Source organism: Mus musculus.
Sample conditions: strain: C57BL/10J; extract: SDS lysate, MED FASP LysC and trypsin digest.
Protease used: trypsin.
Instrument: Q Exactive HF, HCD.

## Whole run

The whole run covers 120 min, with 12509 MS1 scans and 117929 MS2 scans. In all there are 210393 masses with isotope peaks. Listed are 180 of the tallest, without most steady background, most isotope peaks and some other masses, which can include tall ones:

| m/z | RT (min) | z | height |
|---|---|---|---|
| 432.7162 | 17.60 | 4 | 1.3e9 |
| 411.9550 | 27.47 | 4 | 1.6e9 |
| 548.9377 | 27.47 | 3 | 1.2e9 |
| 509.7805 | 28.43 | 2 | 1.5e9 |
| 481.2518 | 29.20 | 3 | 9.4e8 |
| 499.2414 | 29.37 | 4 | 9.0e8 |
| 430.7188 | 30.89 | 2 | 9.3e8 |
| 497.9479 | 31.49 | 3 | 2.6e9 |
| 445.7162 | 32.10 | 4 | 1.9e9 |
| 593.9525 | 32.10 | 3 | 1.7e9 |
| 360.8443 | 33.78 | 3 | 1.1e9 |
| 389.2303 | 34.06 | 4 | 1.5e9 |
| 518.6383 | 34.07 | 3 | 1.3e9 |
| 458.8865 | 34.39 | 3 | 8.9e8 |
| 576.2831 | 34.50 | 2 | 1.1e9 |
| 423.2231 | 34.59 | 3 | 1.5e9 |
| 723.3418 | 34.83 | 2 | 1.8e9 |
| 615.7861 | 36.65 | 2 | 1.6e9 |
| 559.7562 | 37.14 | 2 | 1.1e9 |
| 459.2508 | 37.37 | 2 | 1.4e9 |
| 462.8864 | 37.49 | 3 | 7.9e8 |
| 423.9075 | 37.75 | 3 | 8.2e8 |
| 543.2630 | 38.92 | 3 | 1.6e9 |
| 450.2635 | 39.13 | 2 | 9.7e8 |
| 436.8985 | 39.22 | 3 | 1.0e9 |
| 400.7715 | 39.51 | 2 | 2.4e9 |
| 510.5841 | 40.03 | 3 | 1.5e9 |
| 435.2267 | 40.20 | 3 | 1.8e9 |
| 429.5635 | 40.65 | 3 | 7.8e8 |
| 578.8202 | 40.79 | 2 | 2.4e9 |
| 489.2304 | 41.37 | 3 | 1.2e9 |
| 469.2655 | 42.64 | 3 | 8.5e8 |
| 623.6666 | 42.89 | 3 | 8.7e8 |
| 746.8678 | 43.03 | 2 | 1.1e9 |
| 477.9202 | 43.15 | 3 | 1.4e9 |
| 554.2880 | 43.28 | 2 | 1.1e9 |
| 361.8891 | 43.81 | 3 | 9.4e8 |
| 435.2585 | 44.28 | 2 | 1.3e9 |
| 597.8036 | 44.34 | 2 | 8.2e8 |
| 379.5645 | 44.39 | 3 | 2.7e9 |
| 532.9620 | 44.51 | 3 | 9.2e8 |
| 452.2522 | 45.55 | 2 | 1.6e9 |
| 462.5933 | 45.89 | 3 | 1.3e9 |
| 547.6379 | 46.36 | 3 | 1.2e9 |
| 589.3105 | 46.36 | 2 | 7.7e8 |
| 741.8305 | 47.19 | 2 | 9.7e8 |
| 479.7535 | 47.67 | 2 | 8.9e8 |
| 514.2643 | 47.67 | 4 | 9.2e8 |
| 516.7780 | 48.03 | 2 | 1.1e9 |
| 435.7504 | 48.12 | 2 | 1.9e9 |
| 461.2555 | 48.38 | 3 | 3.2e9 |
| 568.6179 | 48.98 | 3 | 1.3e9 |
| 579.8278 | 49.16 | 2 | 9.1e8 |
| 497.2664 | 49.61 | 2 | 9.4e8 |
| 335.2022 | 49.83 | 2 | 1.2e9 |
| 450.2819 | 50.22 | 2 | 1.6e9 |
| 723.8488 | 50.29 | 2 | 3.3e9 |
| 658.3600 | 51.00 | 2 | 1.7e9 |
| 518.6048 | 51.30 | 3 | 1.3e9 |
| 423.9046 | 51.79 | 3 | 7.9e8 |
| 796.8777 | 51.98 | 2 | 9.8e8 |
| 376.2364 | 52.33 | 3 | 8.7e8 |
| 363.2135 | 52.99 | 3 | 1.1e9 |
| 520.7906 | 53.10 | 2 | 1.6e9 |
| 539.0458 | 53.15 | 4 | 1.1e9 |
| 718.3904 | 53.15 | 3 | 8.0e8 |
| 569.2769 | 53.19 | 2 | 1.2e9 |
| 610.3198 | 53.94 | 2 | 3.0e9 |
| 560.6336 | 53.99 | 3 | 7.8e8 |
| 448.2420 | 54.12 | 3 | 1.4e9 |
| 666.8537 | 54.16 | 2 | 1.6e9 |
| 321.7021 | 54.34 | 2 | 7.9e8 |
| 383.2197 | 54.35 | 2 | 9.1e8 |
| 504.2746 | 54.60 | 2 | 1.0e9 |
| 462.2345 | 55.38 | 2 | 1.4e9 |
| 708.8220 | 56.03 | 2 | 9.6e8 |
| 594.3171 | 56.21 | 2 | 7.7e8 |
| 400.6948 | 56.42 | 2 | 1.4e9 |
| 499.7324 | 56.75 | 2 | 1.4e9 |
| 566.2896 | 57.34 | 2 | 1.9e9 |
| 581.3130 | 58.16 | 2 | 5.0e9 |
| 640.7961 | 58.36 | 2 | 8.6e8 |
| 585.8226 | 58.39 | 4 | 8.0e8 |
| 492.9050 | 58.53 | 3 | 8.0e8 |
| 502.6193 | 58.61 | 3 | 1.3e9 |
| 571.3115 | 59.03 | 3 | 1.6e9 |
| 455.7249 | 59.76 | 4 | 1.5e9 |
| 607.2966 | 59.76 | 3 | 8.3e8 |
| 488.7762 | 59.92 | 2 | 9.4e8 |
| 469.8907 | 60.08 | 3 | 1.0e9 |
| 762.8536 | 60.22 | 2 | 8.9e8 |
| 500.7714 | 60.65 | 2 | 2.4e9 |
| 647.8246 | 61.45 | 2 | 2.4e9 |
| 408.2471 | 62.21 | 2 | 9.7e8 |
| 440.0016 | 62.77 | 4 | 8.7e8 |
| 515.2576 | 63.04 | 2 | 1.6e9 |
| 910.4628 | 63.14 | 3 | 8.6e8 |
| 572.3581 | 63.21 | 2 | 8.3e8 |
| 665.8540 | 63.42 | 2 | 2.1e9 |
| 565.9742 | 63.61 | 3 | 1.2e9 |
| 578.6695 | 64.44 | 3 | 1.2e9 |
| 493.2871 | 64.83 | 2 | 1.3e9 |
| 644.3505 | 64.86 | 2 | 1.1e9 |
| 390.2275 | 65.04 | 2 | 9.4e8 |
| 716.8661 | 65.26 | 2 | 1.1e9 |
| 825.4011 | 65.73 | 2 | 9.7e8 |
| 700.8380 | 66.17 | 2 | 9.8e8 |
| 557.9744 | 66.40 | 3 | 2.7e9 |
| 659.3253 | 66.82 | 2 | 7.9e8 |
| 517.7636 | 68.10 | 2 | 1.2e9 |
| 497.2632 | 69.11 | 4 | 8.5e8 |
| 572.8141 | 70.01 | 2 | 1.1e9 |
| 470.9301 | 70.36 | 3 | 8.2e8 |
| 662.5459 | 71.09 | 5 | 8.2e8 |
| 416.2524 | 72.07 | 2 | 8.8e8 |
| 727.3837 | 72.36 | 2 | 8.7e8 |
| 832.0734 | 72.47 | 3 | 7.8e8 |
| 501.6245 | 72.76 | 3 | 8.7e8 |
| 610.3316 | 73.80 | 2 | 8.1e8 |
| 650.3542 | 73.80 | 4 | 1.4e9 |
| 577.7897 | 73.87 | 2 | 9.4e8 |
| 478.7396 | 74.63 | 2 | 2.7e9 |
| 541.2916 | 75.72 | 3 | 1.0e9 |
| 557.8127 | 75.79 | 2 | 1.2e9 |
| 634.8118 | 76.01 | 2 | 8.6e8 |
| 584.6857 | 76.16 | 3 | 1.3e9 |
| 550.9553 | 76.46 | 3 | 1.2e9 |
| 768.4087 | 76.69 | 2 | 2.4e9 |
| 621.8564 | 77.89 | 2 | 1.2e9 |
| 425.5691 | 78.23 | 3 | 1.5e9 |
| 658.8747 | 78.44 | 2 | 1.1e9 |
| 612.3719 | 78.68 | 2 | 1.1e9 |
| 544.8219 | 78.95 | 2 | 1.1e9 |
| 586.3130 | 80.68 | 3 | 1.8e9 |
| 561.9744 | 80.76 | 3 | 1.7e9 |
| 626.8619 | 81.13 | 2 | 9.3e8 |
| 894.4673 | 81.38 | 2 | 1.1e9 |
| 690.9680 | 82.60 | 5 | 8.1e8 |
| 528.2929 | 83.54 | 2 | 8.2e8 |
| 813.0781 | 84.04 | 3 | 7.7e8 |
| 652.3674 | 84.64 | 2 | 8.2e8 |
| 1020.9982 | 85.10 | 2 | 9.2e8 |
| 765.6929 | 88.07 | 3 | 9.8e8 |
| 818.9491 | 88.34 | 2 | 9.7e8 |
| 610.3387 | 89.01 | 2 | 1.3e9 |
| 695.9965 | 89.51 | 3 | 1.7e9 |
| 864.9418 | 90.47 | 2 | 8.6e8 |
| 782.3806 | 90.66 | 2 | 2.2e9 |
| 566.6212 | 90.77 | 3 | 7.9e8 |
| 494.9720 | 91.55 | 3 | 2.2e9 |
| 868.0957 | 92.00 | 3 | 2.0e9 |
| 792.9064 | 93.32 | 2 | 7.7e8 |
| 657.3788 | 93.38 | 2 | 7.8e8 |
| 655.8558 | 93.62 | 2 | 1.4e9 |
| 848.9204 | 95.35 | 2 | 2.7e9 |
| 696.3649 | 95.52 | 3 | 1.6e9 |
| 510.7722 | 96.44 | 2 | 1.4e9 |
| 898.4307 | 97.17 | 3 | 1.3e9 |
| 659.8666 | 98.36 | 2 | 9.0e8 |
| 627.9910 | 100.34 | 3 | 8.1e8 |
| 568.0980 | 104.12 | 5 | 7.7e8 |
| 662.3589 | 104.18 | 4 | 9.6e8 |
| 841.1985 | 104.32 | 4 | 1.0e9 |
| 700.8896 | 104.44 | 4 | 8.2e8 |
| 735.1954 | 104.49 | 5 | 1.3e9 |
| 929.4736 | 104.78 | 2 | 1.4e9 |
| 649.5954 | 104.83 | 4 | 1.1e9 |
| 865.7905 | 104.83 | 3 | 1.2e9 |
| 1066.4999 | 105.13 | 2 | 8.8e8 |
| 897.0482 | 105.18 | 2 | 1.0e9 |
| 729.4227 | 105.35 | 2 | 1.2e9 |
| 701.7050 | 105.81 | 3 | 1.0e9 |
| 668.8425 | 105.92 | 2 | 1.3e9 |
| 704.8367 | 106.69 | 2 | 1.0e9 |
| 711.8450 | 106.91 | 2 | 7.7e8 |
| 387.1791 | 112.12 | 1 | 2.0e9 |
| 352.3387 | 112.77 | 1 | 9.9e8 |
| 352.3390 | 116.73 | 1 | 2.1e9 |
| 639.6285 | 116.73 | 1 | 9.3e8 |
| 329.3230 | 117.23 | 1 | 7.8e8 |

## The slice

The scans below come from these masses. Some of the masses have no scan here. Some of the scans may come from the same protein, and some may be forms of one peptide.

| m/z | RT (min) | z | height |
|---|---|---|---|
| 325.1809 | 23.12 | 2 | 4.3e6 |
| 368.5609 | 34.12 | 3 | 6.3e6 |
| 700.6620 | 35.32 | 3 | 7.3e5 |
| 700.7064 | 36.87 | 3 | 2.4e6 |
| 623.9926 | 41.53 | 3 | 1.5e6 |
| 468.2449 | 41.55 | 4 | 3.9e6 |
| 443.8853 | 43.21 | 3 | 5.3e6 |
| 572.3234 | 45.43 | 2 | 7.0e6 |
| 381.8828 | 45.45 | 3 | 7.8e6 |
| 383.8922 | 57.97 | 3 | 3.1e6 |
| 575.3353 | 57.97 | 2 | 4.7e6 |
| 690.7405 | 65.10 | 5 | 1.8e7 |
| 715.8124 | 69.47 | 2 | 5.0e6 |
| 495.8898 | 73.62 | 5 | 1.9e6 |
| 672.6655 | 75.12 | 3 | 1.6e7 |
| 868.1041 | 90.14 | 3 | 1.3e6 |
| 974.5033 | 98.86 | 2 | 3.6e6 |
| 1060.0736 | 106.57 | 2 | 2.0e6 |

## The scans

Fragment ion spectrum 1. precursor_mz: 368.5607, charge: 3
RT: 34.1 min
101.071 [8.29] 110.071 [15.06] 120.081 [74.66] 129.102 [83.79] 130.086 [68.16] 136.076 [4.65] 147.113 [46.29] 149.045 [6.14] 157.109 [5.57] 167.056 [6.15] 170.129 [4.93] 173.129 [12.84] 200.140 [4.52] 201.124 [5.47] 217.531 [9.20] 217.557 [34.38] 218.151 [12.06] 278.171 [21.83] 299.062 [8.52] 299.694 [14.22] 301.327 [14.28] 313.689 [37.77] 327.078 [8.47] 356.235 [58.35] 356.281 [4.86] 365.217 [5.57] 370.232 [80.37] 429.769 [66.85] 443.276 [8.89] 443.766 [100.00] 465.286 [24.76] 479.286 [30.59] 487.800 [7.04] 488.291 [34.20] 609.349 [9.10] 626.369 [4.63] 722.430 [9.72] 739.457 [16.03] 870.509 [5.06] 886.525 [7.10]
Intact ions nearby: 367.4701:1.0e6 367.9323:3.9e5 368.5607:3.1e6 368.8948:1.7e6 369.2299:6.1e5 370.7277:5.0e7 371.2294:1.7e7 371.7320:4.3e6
Likeliest peptide: RRIEAIFAK, very high
From: Calmodulin-regulated spectrin-associated protein 3 (Camsap3, Q80VC9)
Ions assigned:
101.071 [8.29] [?] 110.071 [15.06] [?] 120.081 [74.66] [imm F] 129.102 [83.79] [y1-H2O] 130.086 [68.16] [y1-NH3] 136.076 [4.65] [?] 147.113 [46.29] [y1] 149.045 [6.14] [?] 157.109 [5.57] [b2++] 167.056 [6.15] [?] 170.129 [4.93] [?] 173.129 [12.84] [?] 200.140 [4.52] [y2-H2O] 201.124 [5.47] [y2-NH3] 217.531 [9.20] [?] 217.557 [34.38] [?] 218.151 [12.06] [y2] 278.171 [21.83] [b4++] 299.062 [8.52] [?] 299.694 [14.22] [?] 301.327 [14.28] [?] 313.689 [37.77] [b5++] 327.078 [8.47] [?] 356.235 [58.35] [?] 356.281 [4.86] [?] 365.217 [5.57] [y3] 370.232 [80.37] [b6++] 429.769 [66.85] [?] 443.276 [8.89] [?] 443.766 [100.00] [b7++] 465.286 [24.76] [y8-H2O++] 479.286 [30.59] [b8++] 487.800 [7.04] [?] 488.291 [34.20] [?] 609.349 [9.10] [b5-NH3] 626.369 [4.63] [b5] 722.430 [9.72] [b6-NH3] 739.457 [16.03] [b6] 870.509 [5.06] [?] 886.525 [7.10] [b7]

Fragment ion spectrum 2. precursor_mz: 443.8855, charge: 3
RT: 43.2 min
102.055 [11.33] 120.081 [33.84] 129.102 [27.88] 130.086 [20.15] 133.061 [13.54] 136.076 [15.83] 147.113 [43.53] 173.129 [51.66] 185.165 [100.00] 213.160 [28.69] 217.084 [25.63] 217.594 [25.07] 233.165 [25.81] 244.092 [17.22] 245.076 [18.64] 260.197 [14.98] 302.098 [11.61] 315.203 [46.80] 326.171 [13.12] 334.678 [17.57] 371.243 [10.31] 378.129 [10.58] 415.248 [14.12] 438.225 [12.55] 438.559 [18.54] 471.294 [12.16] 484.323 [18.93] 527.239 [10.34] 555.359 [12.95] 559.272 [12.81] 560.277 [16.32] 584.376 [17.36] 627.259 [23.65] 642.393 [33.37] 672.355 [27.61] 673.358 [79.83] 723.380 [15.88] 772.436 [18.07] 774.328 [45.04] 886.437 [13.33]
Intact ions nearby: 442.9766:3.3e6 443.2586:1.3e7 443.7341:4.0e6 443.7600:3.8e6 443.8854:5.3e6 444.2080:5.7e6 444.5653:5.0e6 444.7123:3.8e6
Likeliest peptide: SLDQYDFSRAK, high
From: Calmodulin-regulated spectrin-associated protein 3 (Camsap3, Q80VC9)
Ions assigned:
102.055 [11.33] [?] 120.081 [33.84] [imm F] 129.102 [27.88] [y1-H2O] 130.086 [20.15] [y1-NH3] 133.061 [13.54] [?] 136.076 [15.83] [imm Y] 147.113 [43.53] [y1] 173.129 [51.66] [a2] 185.165 [100.00] [?] 213.160 [28.69] [?] 217.084 [25.63] [?] 217.594 [25.07] [?] 233.165 [25.81] [?] 244.092 [17.22] [?] 245.076 [18.64] [?] 260.197 [14.98] [?] 302.098 [11.61] [?] 315.203 [46.80] [?] 326.171 [13.12] [?] 334.678 [17.57] [?] 371.243 [10.31] [?] 378.129 [10.58] [?] 415.248 [14.12] [?] 438.225 [12.55] [?] 438.559 [18.54] [?] 471.294 [12.16] [?] 484.323 [18.93] [?] 527.239 [10.34] [?] 555.359 [12.95] [?] 559.272 [12.81] [?] 560.277 [16.32] [?] 584.376 [17.36] [?] 627.259 [23.65] [?] 642.393 [33.37] [?] 672.355 [27.61] [?] 673.358 [79.83] [?] 723.380 [15.88] [y6] 772.436 [18.07] [?] 774.328 [45.04] [?] 886.437 [13.33] [y7]

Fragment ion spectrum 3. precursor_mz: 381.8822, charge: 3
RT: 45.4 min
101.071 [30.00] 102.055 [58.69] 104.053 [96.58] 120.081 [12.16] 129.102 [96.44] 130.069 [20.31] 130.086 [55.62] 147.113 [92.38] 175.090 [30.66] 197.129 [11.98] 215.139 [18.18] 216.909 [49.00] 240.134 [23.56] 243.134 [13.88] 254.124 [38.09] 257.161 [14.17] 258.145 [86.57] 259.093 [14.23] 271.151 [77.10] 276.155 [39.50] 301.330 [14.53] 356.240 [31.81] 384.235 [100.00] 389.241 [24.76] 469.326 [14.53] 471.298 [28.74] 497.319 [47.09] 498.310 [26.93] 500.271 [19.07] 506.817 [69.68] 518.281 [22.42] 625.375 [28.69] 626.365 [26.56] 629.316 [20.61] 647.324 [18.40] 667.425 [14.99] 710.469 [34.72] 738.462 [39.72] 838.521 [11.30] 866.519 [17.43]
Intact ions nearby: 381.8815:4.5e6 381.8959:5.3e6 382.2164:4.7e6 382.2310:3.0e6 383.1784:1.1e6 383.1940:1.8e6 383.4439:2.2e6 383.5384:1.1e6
Likeliest peptide: NRILEEIEK, very high
From: Calmodulin-regulated spectrin-associated protein 3 (Camsap3, Q80VC9)
Ions assigned:
101.071 [30.00] [?] 102.055 [58.69] [imm E] 104.053 [96.58] [?] 120.081 [12.16] [?] 129.102 [96.44] [y1-H2O] 130.069 [20.31] [y2-NH3++] 130.086 [55.62] [y1-NH3] 147.113 [92.38] [y1] 175.090 [30.66] [?] 197.129 [11.98] [?] 215.139 [18.18] [int LE-CO] 216.909 [49.00] [?] 240.134 [23.56] [?] 243.134 [13.88] [int LE] 254.124 [38.09] [b2-NH3] 257.161 [14.17] [?] 258.145 [86.57] [y2-H2O] 259.093 [14.23] [int EE] 271.151 [77.10] [b2] 276.155 [39.50] [y2] 301.330 [14.53] [?] 356.240 [31.81] [a3] 384.235 [100.00] [b3] 389.241 [24.76] [y3] 469.326 [14.53] [a4] 471.298 [28.74] [?] 497.319 [47.09] [b4] 498.310 [26.93] [?] 500.271 [19.07] [y4-H2O] 506.817 [69.68] [?] 518.281 [22.42] [y4] 625.375 [28.69] [?] 626.365 [26.56] [b5] 629.316 [20.61] [y5-H2O] 647.324 [18.40] [y5] 667.425 [14.99] [?] 710.469 [34.72] [?] 738.462 [39.72] [?] 838.521 [11.30] [?] 866.519 [17.43] [?]

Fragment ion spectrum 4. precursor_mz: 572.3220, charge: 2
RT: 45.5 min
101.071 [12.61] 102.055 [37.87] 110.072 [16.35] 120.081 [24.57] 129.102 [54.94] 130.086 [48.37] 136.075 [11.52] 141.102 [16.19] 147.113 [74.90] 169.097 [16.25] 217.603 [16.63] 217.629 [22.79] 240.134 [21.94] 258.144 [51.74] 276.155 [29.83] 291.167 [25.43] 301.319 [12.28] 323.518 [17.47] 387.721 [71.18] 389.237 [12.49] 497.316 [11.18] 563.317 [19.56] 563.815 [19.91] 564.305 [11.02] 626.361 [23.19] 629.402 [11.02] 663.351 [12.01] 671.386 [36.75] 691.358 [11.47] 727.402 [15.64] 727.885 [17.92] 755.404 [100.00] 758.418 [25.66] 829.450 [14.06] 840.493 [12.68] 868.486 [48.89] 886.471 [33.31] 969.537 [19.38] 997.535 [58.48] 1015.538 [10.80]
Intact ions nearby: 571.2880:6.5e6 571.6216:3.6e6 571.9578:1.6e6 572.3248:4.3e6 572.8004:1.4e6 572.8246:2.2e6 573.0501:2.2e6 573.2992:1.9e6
The same neutral mass as scan 3, at another charge and at about the same time. Shared peaks include that scan's b4, b5, y1, y2 and y3.
Likeliest peptide: NRILEEIEK, very high
From: Calmodulin-regulated spectrin-associated protein 3 (Camsap3, Q80VC9)
Ions assigned:
101.071 [12.61] [?] 102.055 [37.87] [imm E] 110.072 [16.35] [?] 120.081 [24.57] [?] 129.102 [54.94] [y1-H2O] 130.086 [48.37] [y1-NH3] 136.075 [11.52] [?] 141.102 [16.19] [?] 147.113 [74.90] [y1] 169.097 [16.25] [?] 217.603 [16.63] [?] 217.629 [22.79] [?] 240.134 [21.94] [?] 258.144 [51.74] [y2-H2O] 276.155 [29.83] [y2] 291.167 [25.43] [?] 301.319 [12.28] [?] 323.518 [17.47] [?] 387.721 [71.18] [?] 389.237 [12.49] [y3] 497.316 [11.18] [b4] 563.317 [19.56] [parent-H2O++] 563.815 [19.91] [parent-H2O++ 13C] 564.305 [11.02] [?] 626.361 [23.19] [b5] 629.402 [11.02] [?] 663.351 [12.01] [?] 671.386 [36.75] [?] 691.358 [11.47] [?] 727.402 [15.64] [?] 727.885 [17.92] [?] 755.404 [100.00] [b6] 758.418 [25.66] [?] 829.450 [14.06] [?] 840.493 [12.68] [a7] 868.486 [48.89] [b7] 886.471 [33.31] [?] 969.537 [19.38] [a8] 997.535 [58.48] [b8] 1015.538 [10.80] [?]

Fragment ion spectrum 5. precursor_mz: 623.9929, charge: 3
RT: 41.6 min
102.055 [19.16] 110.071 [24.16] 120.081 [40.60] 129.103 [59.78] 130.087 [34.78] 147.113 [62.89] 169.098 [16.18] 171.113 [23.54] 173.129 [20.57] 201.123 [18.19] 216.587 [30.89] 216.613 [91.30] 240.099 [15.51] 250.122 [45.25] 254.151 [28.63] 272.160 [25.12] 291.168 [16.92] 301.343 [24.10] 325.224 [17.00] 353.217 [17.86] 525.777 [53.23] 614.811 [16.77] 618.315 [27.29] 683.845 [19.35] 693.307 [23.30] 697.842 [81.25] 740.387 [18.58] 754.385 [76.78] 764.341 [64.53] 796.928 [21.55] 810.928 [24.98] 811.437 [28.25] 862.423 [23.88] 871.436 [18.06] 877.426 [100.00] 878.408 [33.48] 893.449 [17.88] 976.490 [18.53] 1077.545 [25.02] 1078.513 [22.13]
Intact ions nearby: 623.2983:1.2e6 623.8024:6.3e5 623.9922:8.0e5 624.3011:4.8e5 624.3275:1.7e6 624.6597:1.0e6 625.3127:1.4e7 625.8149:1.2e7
Likeliest peptide: SERRGIHVDQSELLCK, high
From: Rab5 GDP/GTP exchange factor (Rabgef1, Q9JM13)
Ions assigned:
102.055 [19.16] [imm E] 110.071 [24.16] [imm H] 120.081 [40.60] [?] 129.103 [59.78] [y1-H2O] 130.087 [34.78] [y1-NH3] 147.113 [62.89] [y1] 169.098 [16.18] [?] 171.113 [23.54] [?] 173.129 [20.57] [?] 201.123 [18.19] [?] 216.587 [30.89] [?] 216.613 [91.30] [?] 240.099 [15.51] [?] 250.122 [45.25] [y2] 254.151 [28.63] [?] 272.160 [25.12] [?] 291.168 [16.92] [?] 301.343 [24.10] [?] 325.224 [17.00] [?] 353.217 [17.86] [?] 525.777 [53.23] [b9++] 614.811 [16.77] [?] 618.315 [27.29] [parent-NH3+++] 683.845 [19.35] [?] 693.307 [23.30] [?] 697.842 [81.25] [b12++] 740.387 [18.58] [y13-H2O++] 754.385 [76.78] [b13++] 764.341 [64.53] [?] 796.928 [21.55] [?] 810.928 [24.98] [b14++] 811.437 [28.25] [b14++ 13C] 862.423 [23.88] [b15++] 871.436 [18.06] [?] 877.426 [100.00] [?] 878.408 [33.48] [?] 893.449 [17.88] [?] 976.490 [18.53] [?] 1077.545 [25.02] [?] 1078.513 [22.13] [?]

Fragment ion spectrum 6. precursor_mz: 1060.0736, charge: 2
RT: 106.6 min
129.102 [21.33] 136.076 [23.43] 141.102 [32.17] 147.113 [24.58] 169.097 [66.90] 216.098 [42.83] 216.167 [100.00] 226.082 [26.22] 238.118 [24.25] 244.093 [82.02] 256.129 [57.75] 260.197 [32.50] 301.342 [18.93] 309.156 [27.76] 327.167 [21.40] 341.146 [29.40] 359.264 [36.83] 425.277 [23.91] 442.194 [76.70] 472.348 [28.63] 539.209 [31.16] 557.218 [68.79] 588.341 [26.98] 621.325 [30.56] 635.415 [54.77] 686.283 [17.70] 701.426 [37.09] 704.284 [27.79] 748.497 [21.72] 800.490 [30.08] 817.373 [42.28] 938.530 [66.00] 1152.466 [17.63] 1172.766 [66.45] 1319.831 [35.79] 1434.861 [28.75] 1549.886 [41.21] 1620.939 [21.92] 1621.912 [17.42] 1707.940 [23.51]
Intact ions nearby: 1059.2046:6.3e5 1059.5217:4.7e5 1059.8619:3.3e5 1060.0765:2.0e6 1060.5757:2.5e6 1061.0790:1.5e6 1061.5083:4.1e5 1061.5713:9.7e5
Likeliest peptide: NEPASADDFLPTLIYIVLK, very high
From: Rab5 GDP/GTP exchange factor (Rabgef1, Q9JM13)
Ions assigned:
129.102 [21.33] [y1-H2O] 136.076 [23.43] [imm Y] 141.102 [32.17] [int PA-CO] 147.113 [24.58] [y1] 169.097 [66.90] [int PA] 216.098 [42.83] [a2] 216.167 [100.00] [?] 226.082 [26.22] [b2-H2O] 238.118 [24.25] [int PAS-H2O] 244.093 [82.02] [b2] 256.129 [57.75] [int PAS] 260.197 [32.50] [y2] 301.342 [18.93] [?] 309.156 [27.76] [?] 327.167 [21.40] [int PASA] 341.146 [29.40] [b3] 359.264 [36.83] [y3] 425.277 [23.91] [int LPTL] 442.194 [76.70] [int PASAD] 472.348 [28.63] [y4] 539.209 [31.16] [?] 557.218 [68.79] [int PASADD] 588.341 [26.98] [int PTLIY] 621.325 [30.56] [?] 635.415 [54.77] [y5] 686.283 [17.70] [?] 701.426 [37.09] [int PTLIYI] 704.284 [27.79] [?] 748.497 [21.72] [y6] 800.490 [30.08] [?] 817.373 [42.28] [?] 938.530 [66.00] [y17++] 1152.466 [17.63] [?] 1172.766 [66.45] [y10] 1319.831 [35.79] [y11] 1434.861 [28.75] [y12] 1549.886 [41.21] [y13] 1620.939 [21.92] [y14] 1621.912 [17.42] [?] 1707.940 [23.51] [?]

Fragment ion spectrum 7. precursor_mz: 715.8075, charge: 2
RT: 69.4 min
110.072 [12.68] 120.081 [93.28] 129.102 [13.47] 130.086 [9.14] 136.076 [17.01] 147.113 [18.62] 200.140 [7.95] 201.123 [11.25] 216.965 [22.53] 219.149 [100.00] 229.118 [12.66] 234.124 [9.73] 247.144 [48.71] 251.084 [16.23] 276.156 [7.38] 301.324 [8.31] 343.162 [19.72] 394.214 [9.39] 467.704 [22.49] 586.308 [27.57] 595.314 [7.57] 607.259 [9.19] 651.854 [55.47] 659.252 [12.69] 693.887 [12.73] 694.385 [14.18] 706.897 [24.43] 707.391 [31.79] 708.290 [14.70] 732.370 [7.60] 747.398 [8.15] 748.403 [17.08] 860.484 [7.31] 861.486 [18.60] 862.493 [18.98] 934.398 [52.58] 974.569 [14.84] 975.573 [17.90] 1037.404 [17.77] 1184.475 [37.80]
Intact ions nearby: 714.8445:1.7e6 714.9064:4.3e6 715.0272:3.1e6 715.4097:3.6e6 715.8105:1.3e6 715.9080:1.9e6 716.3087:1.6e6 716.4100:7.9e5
Likeliest peptide: FVFCPETTDDEK, very high
From: Rab5 GDP/GTP exchange factor (Rabgef1, Q9JM13)
Ions assigned:
110.072 [12.68] [?] 120.081 [93.28] [imm F] 129.102 [13.47] [y1-H2O] 130.086 [9.14] [y1-NH3] 136.076 [17.01] [?] 147.113 [18.62] [y1] 200.140 [7.95] [?] 201.123 [11.25] [?] 216.965 [22.53] [?] 219.149 [100.00] [a2] 229.118 [12.66] [?] 234.124 [9.73] [?] 247.144 [48.71] [b2] 251.084 [16.23] [int FC] 276.156 [7.38] [y2] 301.324 [8.31] [?] 343.162 [19.72] [?] 394.214 [9.39] [b3] 467.704 [22.49] [y8++] 586.308 [27.57] [?] 595.314 [7.57] [?] 607.259 [9.19] [y5] 651.854 [55.47] [?] 659.252 [12.69] [int PETTDD] 693.887 [12.73] [?] 694.385 [14.18] [?] 706.897 [24.43] [?] 707.391 [31.79] [?] 708.290 [14.70] [?] 732.370 [7.60] [?] 747.398 [8.15] [?] 748.403 [17.08] [?] 860.484 [7.31] [?] 861.486 [18.60] [?] 862.493 [18.98] [?] 934.398 [52.58] [y8] 974.569 [14.84] [?] 975.573 [17.90] [?] 1037.404 [17.77] [y9] 1184.475 [37.80] [y10]

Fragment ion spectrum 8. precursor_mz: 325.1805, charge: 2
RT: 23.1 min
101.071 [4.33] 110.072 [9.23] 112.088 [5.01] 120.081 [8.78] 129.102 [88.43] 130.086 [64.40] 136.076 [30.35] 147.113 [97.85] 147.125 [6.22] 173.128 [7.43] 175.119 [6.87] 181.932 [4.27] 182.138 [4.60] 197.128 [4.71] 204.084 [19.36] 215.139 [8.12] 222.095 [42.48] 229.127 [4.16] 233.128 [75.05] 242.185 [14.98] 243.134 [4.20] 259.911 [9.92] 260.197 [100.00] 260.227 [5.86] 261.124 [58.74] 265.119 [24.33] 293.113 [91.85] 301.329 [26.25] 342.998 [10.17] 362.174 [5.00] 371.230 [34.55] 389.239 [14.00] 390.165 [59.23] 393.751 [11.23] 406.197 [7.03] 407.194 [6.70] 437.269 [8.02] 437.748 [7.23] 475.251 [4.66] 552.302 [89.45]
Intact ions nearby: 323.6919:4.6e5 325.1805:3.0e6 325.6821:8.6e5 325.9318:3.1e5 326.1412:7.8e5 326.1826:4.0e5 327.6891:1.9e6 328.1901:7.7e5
Likeliest peptide: no confident match

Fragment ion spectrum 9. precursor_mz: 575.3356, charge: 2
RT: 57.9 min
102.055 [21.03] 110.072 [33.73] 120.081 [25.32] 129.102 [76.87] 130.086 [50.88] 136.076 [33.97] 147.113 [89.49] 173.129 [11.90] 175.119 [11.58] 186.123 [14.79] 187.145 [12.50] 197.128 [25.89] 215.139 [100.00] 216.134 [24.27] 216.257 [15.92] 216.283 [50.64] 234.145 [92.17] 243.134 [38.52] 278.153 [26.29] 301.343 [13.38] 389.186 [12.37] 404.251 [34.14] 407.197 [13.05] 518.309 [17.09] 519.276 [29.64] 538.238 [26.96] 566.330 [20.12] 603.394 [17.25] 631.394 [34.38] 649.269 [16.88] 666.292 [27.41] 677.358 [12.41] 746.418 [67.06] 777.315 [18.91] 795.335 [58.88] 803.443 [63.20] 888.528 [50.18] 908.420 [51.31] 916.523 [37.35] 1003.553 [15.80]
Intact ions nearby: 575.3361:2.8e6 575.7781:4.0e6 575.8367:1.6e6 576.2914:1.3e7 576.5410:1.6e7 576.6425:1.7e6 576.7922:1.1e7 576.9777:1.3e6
Likeliest peptide: RTLFIN(+0.98)GISK, very high
From: Mechanosensitive cation channel TMEM63B (Tmem63b, Q3TWI9)
Ions assigned:
102.055 [21.03] [?] 110.072 [33.73] [?] 120.081 [25.32] [imm F] 129.102 [76.87] [y1-H2O] 130.086 [50.88] [y1-NH3] 136.076 [33.97] [?] 147.113 [89.49] [y1] 173.129 [11.90] [?] 175.119 [11.58] [?] 186.123 [14.79] [?] 187.145 [12.50] [int TL-CO] 197.128 [25.89] [int TL-H2O] 215.139 [100.00] [int TL] 216.134 [24.27] [y2-H2O] 216.257 [15.92] [?] 216.283 [50.64] [?] 234.145 [92.17] [y2] 243.134 [38.52] [?] 278.153 [26.29] [?] 301.343 [13.38] [?] 389.186 [12.37] [?] 404.251 [34.14] [y4] 407.197 [13.05] [?] 518.309 [17.09] [b4] 519.276 [29.64] [y5] 538.238 [26.96] [?] 566.330 [20.12] [parent-H2O++] 603.394 [17.25] [a5] 631.394 [34.38] [b5] 649.269 [16.88] [?] 666.292 [27.41] [?] 677.358 [12.41] [?] 746.418 [67.06] [b6] 777.315 [18.91] [?] 795.335 [58.88] [?] 803.443 [63.20] [b7] 888.528 [50.18] [a8] 908.420 [51.31] [?] 916.523 [37.35] [b8] 1003.553 [15.80] [b9]

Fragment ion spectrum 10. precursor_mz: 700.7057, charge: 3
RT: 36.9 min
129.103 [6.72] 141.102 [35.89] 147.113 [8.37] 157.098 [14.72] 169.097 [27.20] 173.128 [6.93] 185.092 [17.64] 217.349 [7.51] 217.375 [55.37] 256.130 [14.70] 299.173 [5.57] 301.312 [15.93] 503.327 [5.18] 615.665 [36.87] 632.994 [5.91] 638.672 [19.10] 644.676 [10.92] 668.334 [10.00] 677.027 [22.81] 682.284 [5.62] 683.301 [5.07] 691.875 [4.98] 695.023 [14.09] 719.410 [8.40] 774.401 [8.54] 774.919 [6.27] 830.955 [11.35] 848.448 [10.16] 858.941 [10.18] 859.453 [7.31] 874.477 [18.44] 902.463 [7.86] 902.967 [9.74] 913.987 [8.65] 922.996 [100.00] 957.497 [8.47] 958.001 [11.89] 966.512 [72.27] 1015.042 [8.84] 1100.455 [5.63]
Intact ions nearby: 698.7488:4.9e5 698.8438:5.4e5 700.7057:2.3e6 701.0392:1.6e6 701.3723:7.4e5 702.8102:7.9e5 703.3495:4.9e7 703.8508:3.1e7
Likeliest peptide: APSPSINRQTSIETDRVTK, very high
From: Rab5 GDP/GTP exchange factor (Rabgef1, Q9JM13)
Ions assigned:
129.103 [6.72] [y1-H2O] 141.102 [35.89] [a2] 147.113 [8.37] [y1] 157.098 [14.72] [int PS-CO] 169.097 [27.20] [b2] 173.128 [6.93] [?] 185.092 [17.64] [int PS] 217.349 [7.51] [?] 217.375 [55.37] [?] 256.130 [14.70] [b3] 299.173 [5.57] [?] 301.312 [15.93] [?] 503.327 [5.18] [y4] 615.665 [36.87] [y16+++] 632.994 [5.91] [?] 638.672 [19.10] [?] 644.676 [10.92] [y17+++] 668.334 [10.00] [?] 677.027 [22.81] [y18+++] 682.284 [5.62] [?] 683.301 [5.07] [?] 691.875 [4.98] [?] 695.023 [14.09] [parent-NH3+++] 719.410 [8.40] [y6] 774.401 [8.54] [y13++] 774.919 [6.27] [?] 830.955 [11.35] [y14++] 848.448 [10.16] [y7] 858.941 [10.18] [?] 859.453 [7.31] [?] 874.477 [18.44] [y15++] 902.463 [7.86] [?] 902.967 [9.74] [?] 913.987 [8.65] [y16-H2O++] 922.996 [100.00] [y16++] 957.497 [8.47] [y17-H2O++] 958.001 [11.89] [y17-NH3++] 966.512 [72.27] [y17++] 1015.042 [8.84] [y18++] 1100.455 [5.63] [?]

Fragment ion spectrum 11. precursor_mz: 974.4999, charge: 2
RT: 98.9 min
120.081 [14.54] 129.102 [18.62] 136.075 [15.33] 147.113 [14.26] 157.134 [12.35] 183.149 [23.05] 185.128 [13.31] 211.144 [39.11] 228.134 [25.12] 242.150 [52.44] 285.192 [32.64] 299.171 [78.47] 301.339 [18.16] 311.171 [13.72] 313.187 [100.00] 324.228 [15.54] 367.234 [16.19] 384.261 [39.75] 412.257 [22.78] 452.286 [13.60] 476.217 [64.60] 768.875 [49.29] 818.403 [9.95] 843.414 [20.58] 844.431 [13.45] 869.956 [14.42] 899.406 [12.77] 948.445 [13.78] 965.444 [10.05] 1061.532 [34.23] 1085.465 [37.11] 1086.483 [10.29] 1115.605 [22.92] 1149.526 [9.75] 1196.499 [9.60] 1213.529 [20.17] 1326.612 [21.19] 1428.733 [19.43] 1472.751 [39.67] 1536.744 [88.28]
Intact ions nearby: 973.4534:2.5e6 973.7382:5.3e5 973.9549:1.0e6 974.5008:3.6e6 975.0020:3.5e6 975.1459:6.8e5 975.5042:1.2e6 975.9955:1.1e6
Likeliest peptide: AIGAVPLIQGEYM(+15.99)IPCEK, very high
From: Cathepsin D (Ctsd, P18242)
Ions assigned:
120.081 [14.54] [?] 129.102 [18.62] [y1-H2O] 136.075 [15.33] [imm Y] 147.113 [14.26] [y1] 157.134 [12.35] [a2] 183.149 [23.05] [int PL-CO] 185.128 [13.31] [b2] 211.144 [39.11] [int PL] 228.134 [25.12] [int GAV] 242.150 [52.44] [b3] 285.192 [32.64] [a4] 299.171 [78.47] [int IQG] 301.339 [18.16] [?] 311.171 [13.72] [?] 313.187 [100.00] [b4] 324.228 [15.54] [int PLI] 367.234 [16.19] [?] 384.261 [39.75] [a5] 412.257 [22.78] [b5] 452.286 [13.60] [int PLIQ] 476.217 [64.60] [y4] 768.875 [49.29] [y13++] 818.403 [9.95] [y14++] 843.414 [20.58] [?] 844.431 [13.45] [?] 869.956 [14.42] [?] 899.406 [12.77] [y7] 948.445 [13.78] [?] 965.444 [10.05] [?] 1061.532 [34.23] [?] 1085.465 [37.11] [y9] 1086.483 [10.29] [?] 1115.605 [22.92] [?] 1149.526 [9.75] [y10-CH4SO] 1196.499 [9.60] [y10-NH3] 1213.529 [20.17] [y10] 1326.612 [21.19] [y11] 1428.733 [19.43] [?] 1472.751 [39.67] [y13-CH4SO] 1536.744 [88.28] [y13]

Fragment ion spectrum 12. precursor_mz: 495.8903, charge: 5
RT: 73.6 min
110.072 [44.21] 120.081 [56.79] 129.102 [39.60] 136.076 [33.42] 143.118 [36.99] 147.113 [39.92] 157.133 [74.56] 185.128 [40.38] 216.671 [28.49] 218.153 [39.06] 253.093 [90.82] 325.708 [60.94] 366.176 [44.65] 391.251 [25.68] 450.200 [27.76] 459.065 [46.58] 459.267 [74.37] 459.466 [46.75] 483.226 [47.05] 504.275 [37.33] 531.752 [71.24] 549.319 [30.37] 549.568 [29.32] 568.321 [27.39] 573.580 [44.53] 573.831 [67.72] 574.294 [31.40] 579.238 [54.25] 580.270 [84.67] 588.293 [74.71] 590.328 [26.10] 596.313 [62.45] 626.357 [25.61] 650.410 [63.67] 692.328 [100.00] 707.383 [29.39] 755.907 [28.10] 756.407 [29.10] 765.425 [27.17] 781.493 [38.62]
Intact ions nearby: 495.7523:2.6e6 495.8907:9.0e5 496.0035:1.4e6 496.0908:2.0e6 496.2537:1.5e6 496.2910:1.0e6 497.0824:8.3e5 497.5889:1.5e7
Likeliest peptide: LAPLTRVLTPPHDVDSLPHLRK, high
From: Calmodulin-regulated spectrin-associated protein 3 (Camsap3, Q80VC9)
Ions assigned:
110.072 [44.21] [imm H] 120.081 [56.79] [?] 129.102 [39.60] [y1-H2O] 136.076 [33.42] [?] 143.118 [36.99] [?] 147.113 [39.92] [y1] 157.133 [74.56] [a2] 185.128 [40.38] [b2] 216.671 [28.49] [?] 218.153 [39.06] [?] 253.093 [90.82] [?] 325.708 [60.94] [y5++] 366.176 [44.65] [?] 391.251 [25.68] [?] 450.200 [27.76] [?] 459.065 [46.58] [y20^5] 459.267 [74.37] [y20^5 13C] 459.466 [46.75] [y20^5 13C2] 483.226 [47.05] [?] 504.275 [37.33] [y13+++] 531.752 [71.24] [?] 549.319 [30.37] [?] 549.568 [29.32] [?] 568.321 [27.39] [?] 573.580 [44.53] [?] 573.831 [67.72] [?] 574.294 [31.40] [?] 579.238 [54.25] [?] 580.270 [84.67] [?] 588.293 [74.71] [?] 590.328 [26.10] [y10++] 596.313 [62.45] [?] 626.357 [25.61] [?] 650.410 [63.67] [y5] 692.328 [100.00] [?] 707.383 [29.39] [y12++] 755.907 [28.10] [y13++] 756.407 [29.10] [y13++ 13C] 765.425 [27.17] [?] 781.493 [38.62] [?]
Looks chimeric with: DHIVDPRDNILIECEAK (4+), giving b2 253.093 | b3 366.176 | y4 450.200 | b5 580.270 | y6 692.328

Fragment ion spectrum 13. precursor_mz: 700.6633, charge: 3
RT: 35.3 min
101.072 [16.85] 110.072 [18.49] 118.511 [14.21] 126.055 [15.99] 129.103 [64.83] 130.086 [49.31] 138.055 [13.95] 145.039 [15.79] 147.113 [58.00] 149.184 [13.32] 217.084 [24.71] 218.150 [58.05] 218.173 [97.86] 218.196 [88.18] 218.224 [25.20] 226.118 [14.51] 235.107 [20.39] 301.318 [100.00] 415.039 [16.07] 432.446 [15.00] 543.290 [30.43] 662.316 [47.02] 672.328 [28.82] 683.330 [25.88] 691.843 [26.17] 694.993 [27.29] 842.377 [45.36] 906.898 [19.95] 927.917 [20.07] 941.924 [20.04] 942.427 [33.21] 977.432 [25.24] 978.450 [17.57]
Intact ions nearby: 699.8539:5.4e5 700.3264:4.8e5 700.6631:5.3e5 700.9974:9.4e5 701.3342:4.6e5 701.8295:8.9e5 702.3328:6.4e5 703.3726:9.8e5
Likeliest peptide: no peptide assigned

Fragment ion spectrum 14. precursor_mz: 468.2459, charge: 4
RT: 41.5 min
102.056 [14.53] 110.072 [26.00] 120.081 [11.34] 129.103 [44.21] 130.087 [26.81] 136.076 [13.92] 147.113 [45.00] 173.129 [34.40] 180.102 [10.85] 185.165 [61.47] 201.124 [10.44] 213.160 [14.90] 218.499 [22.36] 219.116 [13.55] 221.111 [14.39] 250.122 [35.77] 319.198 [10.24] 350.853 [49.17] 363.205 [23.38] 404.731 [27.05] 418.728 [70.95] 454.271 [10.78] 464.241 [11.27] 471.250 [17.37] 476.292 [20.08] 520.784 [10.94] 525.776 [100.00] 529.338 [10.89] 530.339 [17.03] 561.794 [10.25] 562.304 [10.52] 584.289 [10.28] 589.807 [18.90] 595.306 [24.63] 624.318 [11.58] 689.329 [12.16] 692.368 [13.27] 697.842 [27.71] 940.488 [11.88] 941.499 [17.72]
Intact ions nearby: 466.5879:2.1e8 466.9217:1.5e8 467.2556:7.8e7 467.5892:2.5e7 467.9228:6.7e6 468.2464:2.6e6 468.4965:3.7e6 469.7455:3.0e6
Same neutral mass as scan 5, in a different charge state and at about the same time. Recurring here: scan 5's b9++, b12++, y1 and y2.
Likeliest peptide: SERRGIHVDQSELLCK, high
From: Rab5 GDP/GTP exchange factor (Rabgef1, Q9JM13)
Ions assigned:
102.056 [14.53] [imm E] 110.072 [26.00] [imm H] 120.081 [11.34] [?] 129.103 [44.21] [y1-H2O] 130.087 [26.81] [y1-NH3] 136.076 [13.92] [?] 147.113 [45.00] [y1] 173.129 [34.40] [?] 180.102 [10.85] [?] 185.165 [61.47] [?] 201.124 [10.44] [?] 213.160 [14.90] [?] 218.499 [22.36] [?] 219.116 [13.55] [?] 221.111 [14.39] [?] 250.122 [35.77] [y2] 319.198 [10.24] [?] 350.853 [49.17] [b9+++] 363.205 [23.38] [y3] 404.731 [27.05] [?] 418.728 [70.95] [b7++] 454.271 [10.78] [?] 464.241 [11.27] [?] 471.250 [17.37] [?] 476.292 [20.08] [y4] 520.784 [10.94] [?] 525.776 [100.00] [b9++] 529.338 [10.89] [?] 530.339 [17.03] [?] 561.794 [10.25] [?] 562.304 [10.52] [?] 584.289 [10.28] [?] 589.807 [18.90] [b10++] 595.306 [24.63] [?] 624.318 [11.58] [b11-H2O++] 689.329 [12.16] [b12-NH3++] 692.368 [13.27] [y6] 697.842 [27.71] [b12++] 940.488 [11.88] [?] 941.499 [17.72] [?]

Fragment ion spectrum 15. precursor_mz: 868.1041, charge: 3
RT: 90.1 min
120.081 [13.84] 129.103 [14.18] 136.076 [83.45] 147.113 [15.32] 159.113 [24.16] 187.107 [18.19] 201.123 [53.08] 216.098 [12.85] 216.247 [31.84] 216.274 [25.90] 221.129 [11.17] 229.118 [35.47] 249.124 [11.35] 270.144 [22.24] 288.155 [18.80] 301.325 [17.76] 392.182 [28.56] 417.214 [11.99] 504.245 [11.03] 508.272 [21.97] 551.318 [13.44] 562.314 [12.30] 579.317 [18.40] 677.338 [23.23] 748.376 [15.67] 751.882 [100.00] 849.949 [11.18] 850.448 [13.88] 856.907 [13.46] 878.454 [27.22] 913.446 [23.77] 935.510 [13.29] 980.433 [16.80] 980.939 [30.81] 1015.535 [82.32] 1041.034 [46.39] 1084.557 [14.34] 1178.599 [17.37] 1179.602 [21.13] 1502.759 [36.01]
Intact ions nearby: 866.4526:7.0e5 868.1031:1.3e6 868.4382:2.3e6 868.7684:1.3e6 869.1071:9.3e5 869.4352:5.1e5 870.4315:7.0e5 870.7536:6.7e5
Likeliest peptide: SVTFSPDLGPVPPEGLGDYNRAVSK, high
From: Calmodulin-regulated spectrin-associated protein 3 (Camsap3, Q80VC9)
Ions assigned:
120.081 [13.84] [imm F] 129.103 [14.18] [y1-H2O] 136.076 [83.45] [imm Y] 147.113 [15.32] [y1] 159.113 [24.16] [a2] 187.107 [18.19] [b2] 201.123 [53.08] [int VT] 216.098 [12.85] [?] 216.247 [31.84] [?] 216.274 [25.90] [?] 221.129 [11.17] [int TF-CO] 229.118 [35.47] [int DL] 249.124 [11.35] [int TF] 270.144 [22.24] [b3-H2O] 288.155 [18.80] [b3] 301.325 [17.76] [?] 392.182 [28.56] [?] 417.214 [11.99] [b4-H2O] 504.245 [11.03] [b5-H2O] 508.272 [21.97] [?] 551.318 [13.44] [?] 562.314 [12.30] [?] 579.317 [18.40] [int PDLGPV] 677.338 [23.23] [?] 748.376 [15.67] [?] 751.882 [100.00] [y14++] 849.949 [11.18] [y16++] 850.448 [13.88] [y16++ 13C] 856.907 [13.46] [?] 878.454 [27.22] [y17++] 913.446 [23.77] [?] 935.510 [13.29] [?] 980.433 [16.80] [?] 980.939 [30.81] [?] 1015.535 [82.32] [?] 1041.034 [46.39] [y20++] 1084.557 [14.34] [y21++] 1178.599 [17.37] [?] 1179.602 [21.13] [y11] 1502.759 [36.01] [y14]

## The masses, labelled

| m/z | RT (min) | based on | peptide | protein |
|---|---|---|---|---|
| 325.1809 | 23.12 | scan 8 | no label | - |
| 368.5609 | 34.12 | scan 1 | RRIEAIFAK | Camsap3 |
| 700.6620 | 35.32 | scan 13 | no label | - |
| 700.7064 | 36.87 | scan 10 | APSPSINRQTSIETDRVTK | Rabgef1 |
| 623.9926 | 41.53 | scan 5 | SERRGIHVDQSELLCK | Rabgef1 |
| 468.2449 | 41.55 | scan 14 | SERRGIHVDQSELLCK | Rabgef1 |
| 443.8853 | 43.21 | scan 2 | SLDQYDFSRAK | Camsap3 |
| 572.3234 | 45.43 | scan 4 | NRILEEIEK | Camsap3 |
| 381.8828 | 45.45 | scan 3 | NRILEEIEK | Camsap3 |
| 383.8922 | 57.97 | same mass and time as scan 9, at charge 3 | RTLFIN(+0.98)GISK | Tmem63b |
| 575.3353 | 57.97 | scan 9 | RTLFIN(+0.98)GISK | Tmem63b |
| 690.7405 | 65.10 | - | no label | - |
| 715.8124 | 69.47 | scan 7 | FVFCPETTDDEK | Rabgef1 |
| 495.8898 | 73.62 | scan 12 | LAPLTRVLTPPHDVDSLPHLRK | Camsap3 |
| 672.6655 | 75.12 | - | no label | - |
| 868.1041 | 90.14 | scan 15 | SVTFSPDLGPVPPEGLGDYNRAVSK | Camsap3 |
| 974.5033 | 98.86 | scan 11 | AIGAVPLIQGEYM(+15.99)IPCEK | Ctsd |
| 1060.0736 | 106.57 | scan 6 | NEPASADDFLPTLIYIVLK | Rabgef1 |

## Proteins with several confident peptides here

- Scans 1, 2, 3, 4, 12 and 15: 5 peptides of Calmodulin-regulated spectrin-associated protein 3 (Camsap3, Q80VC9). These scans cover residues 23-33, 620-628, 679-703, 789-810 and 1147-1155 of its 1252 residues.
- Scans 5, 6, 7, 10 and 14: 4 peptides of Rab5 GDP/GTP exchange factor (Rabgef1, Q9JM13). These scans cover residues 5-20, 122-140, 222-233 and 307-325 of its 491 residues.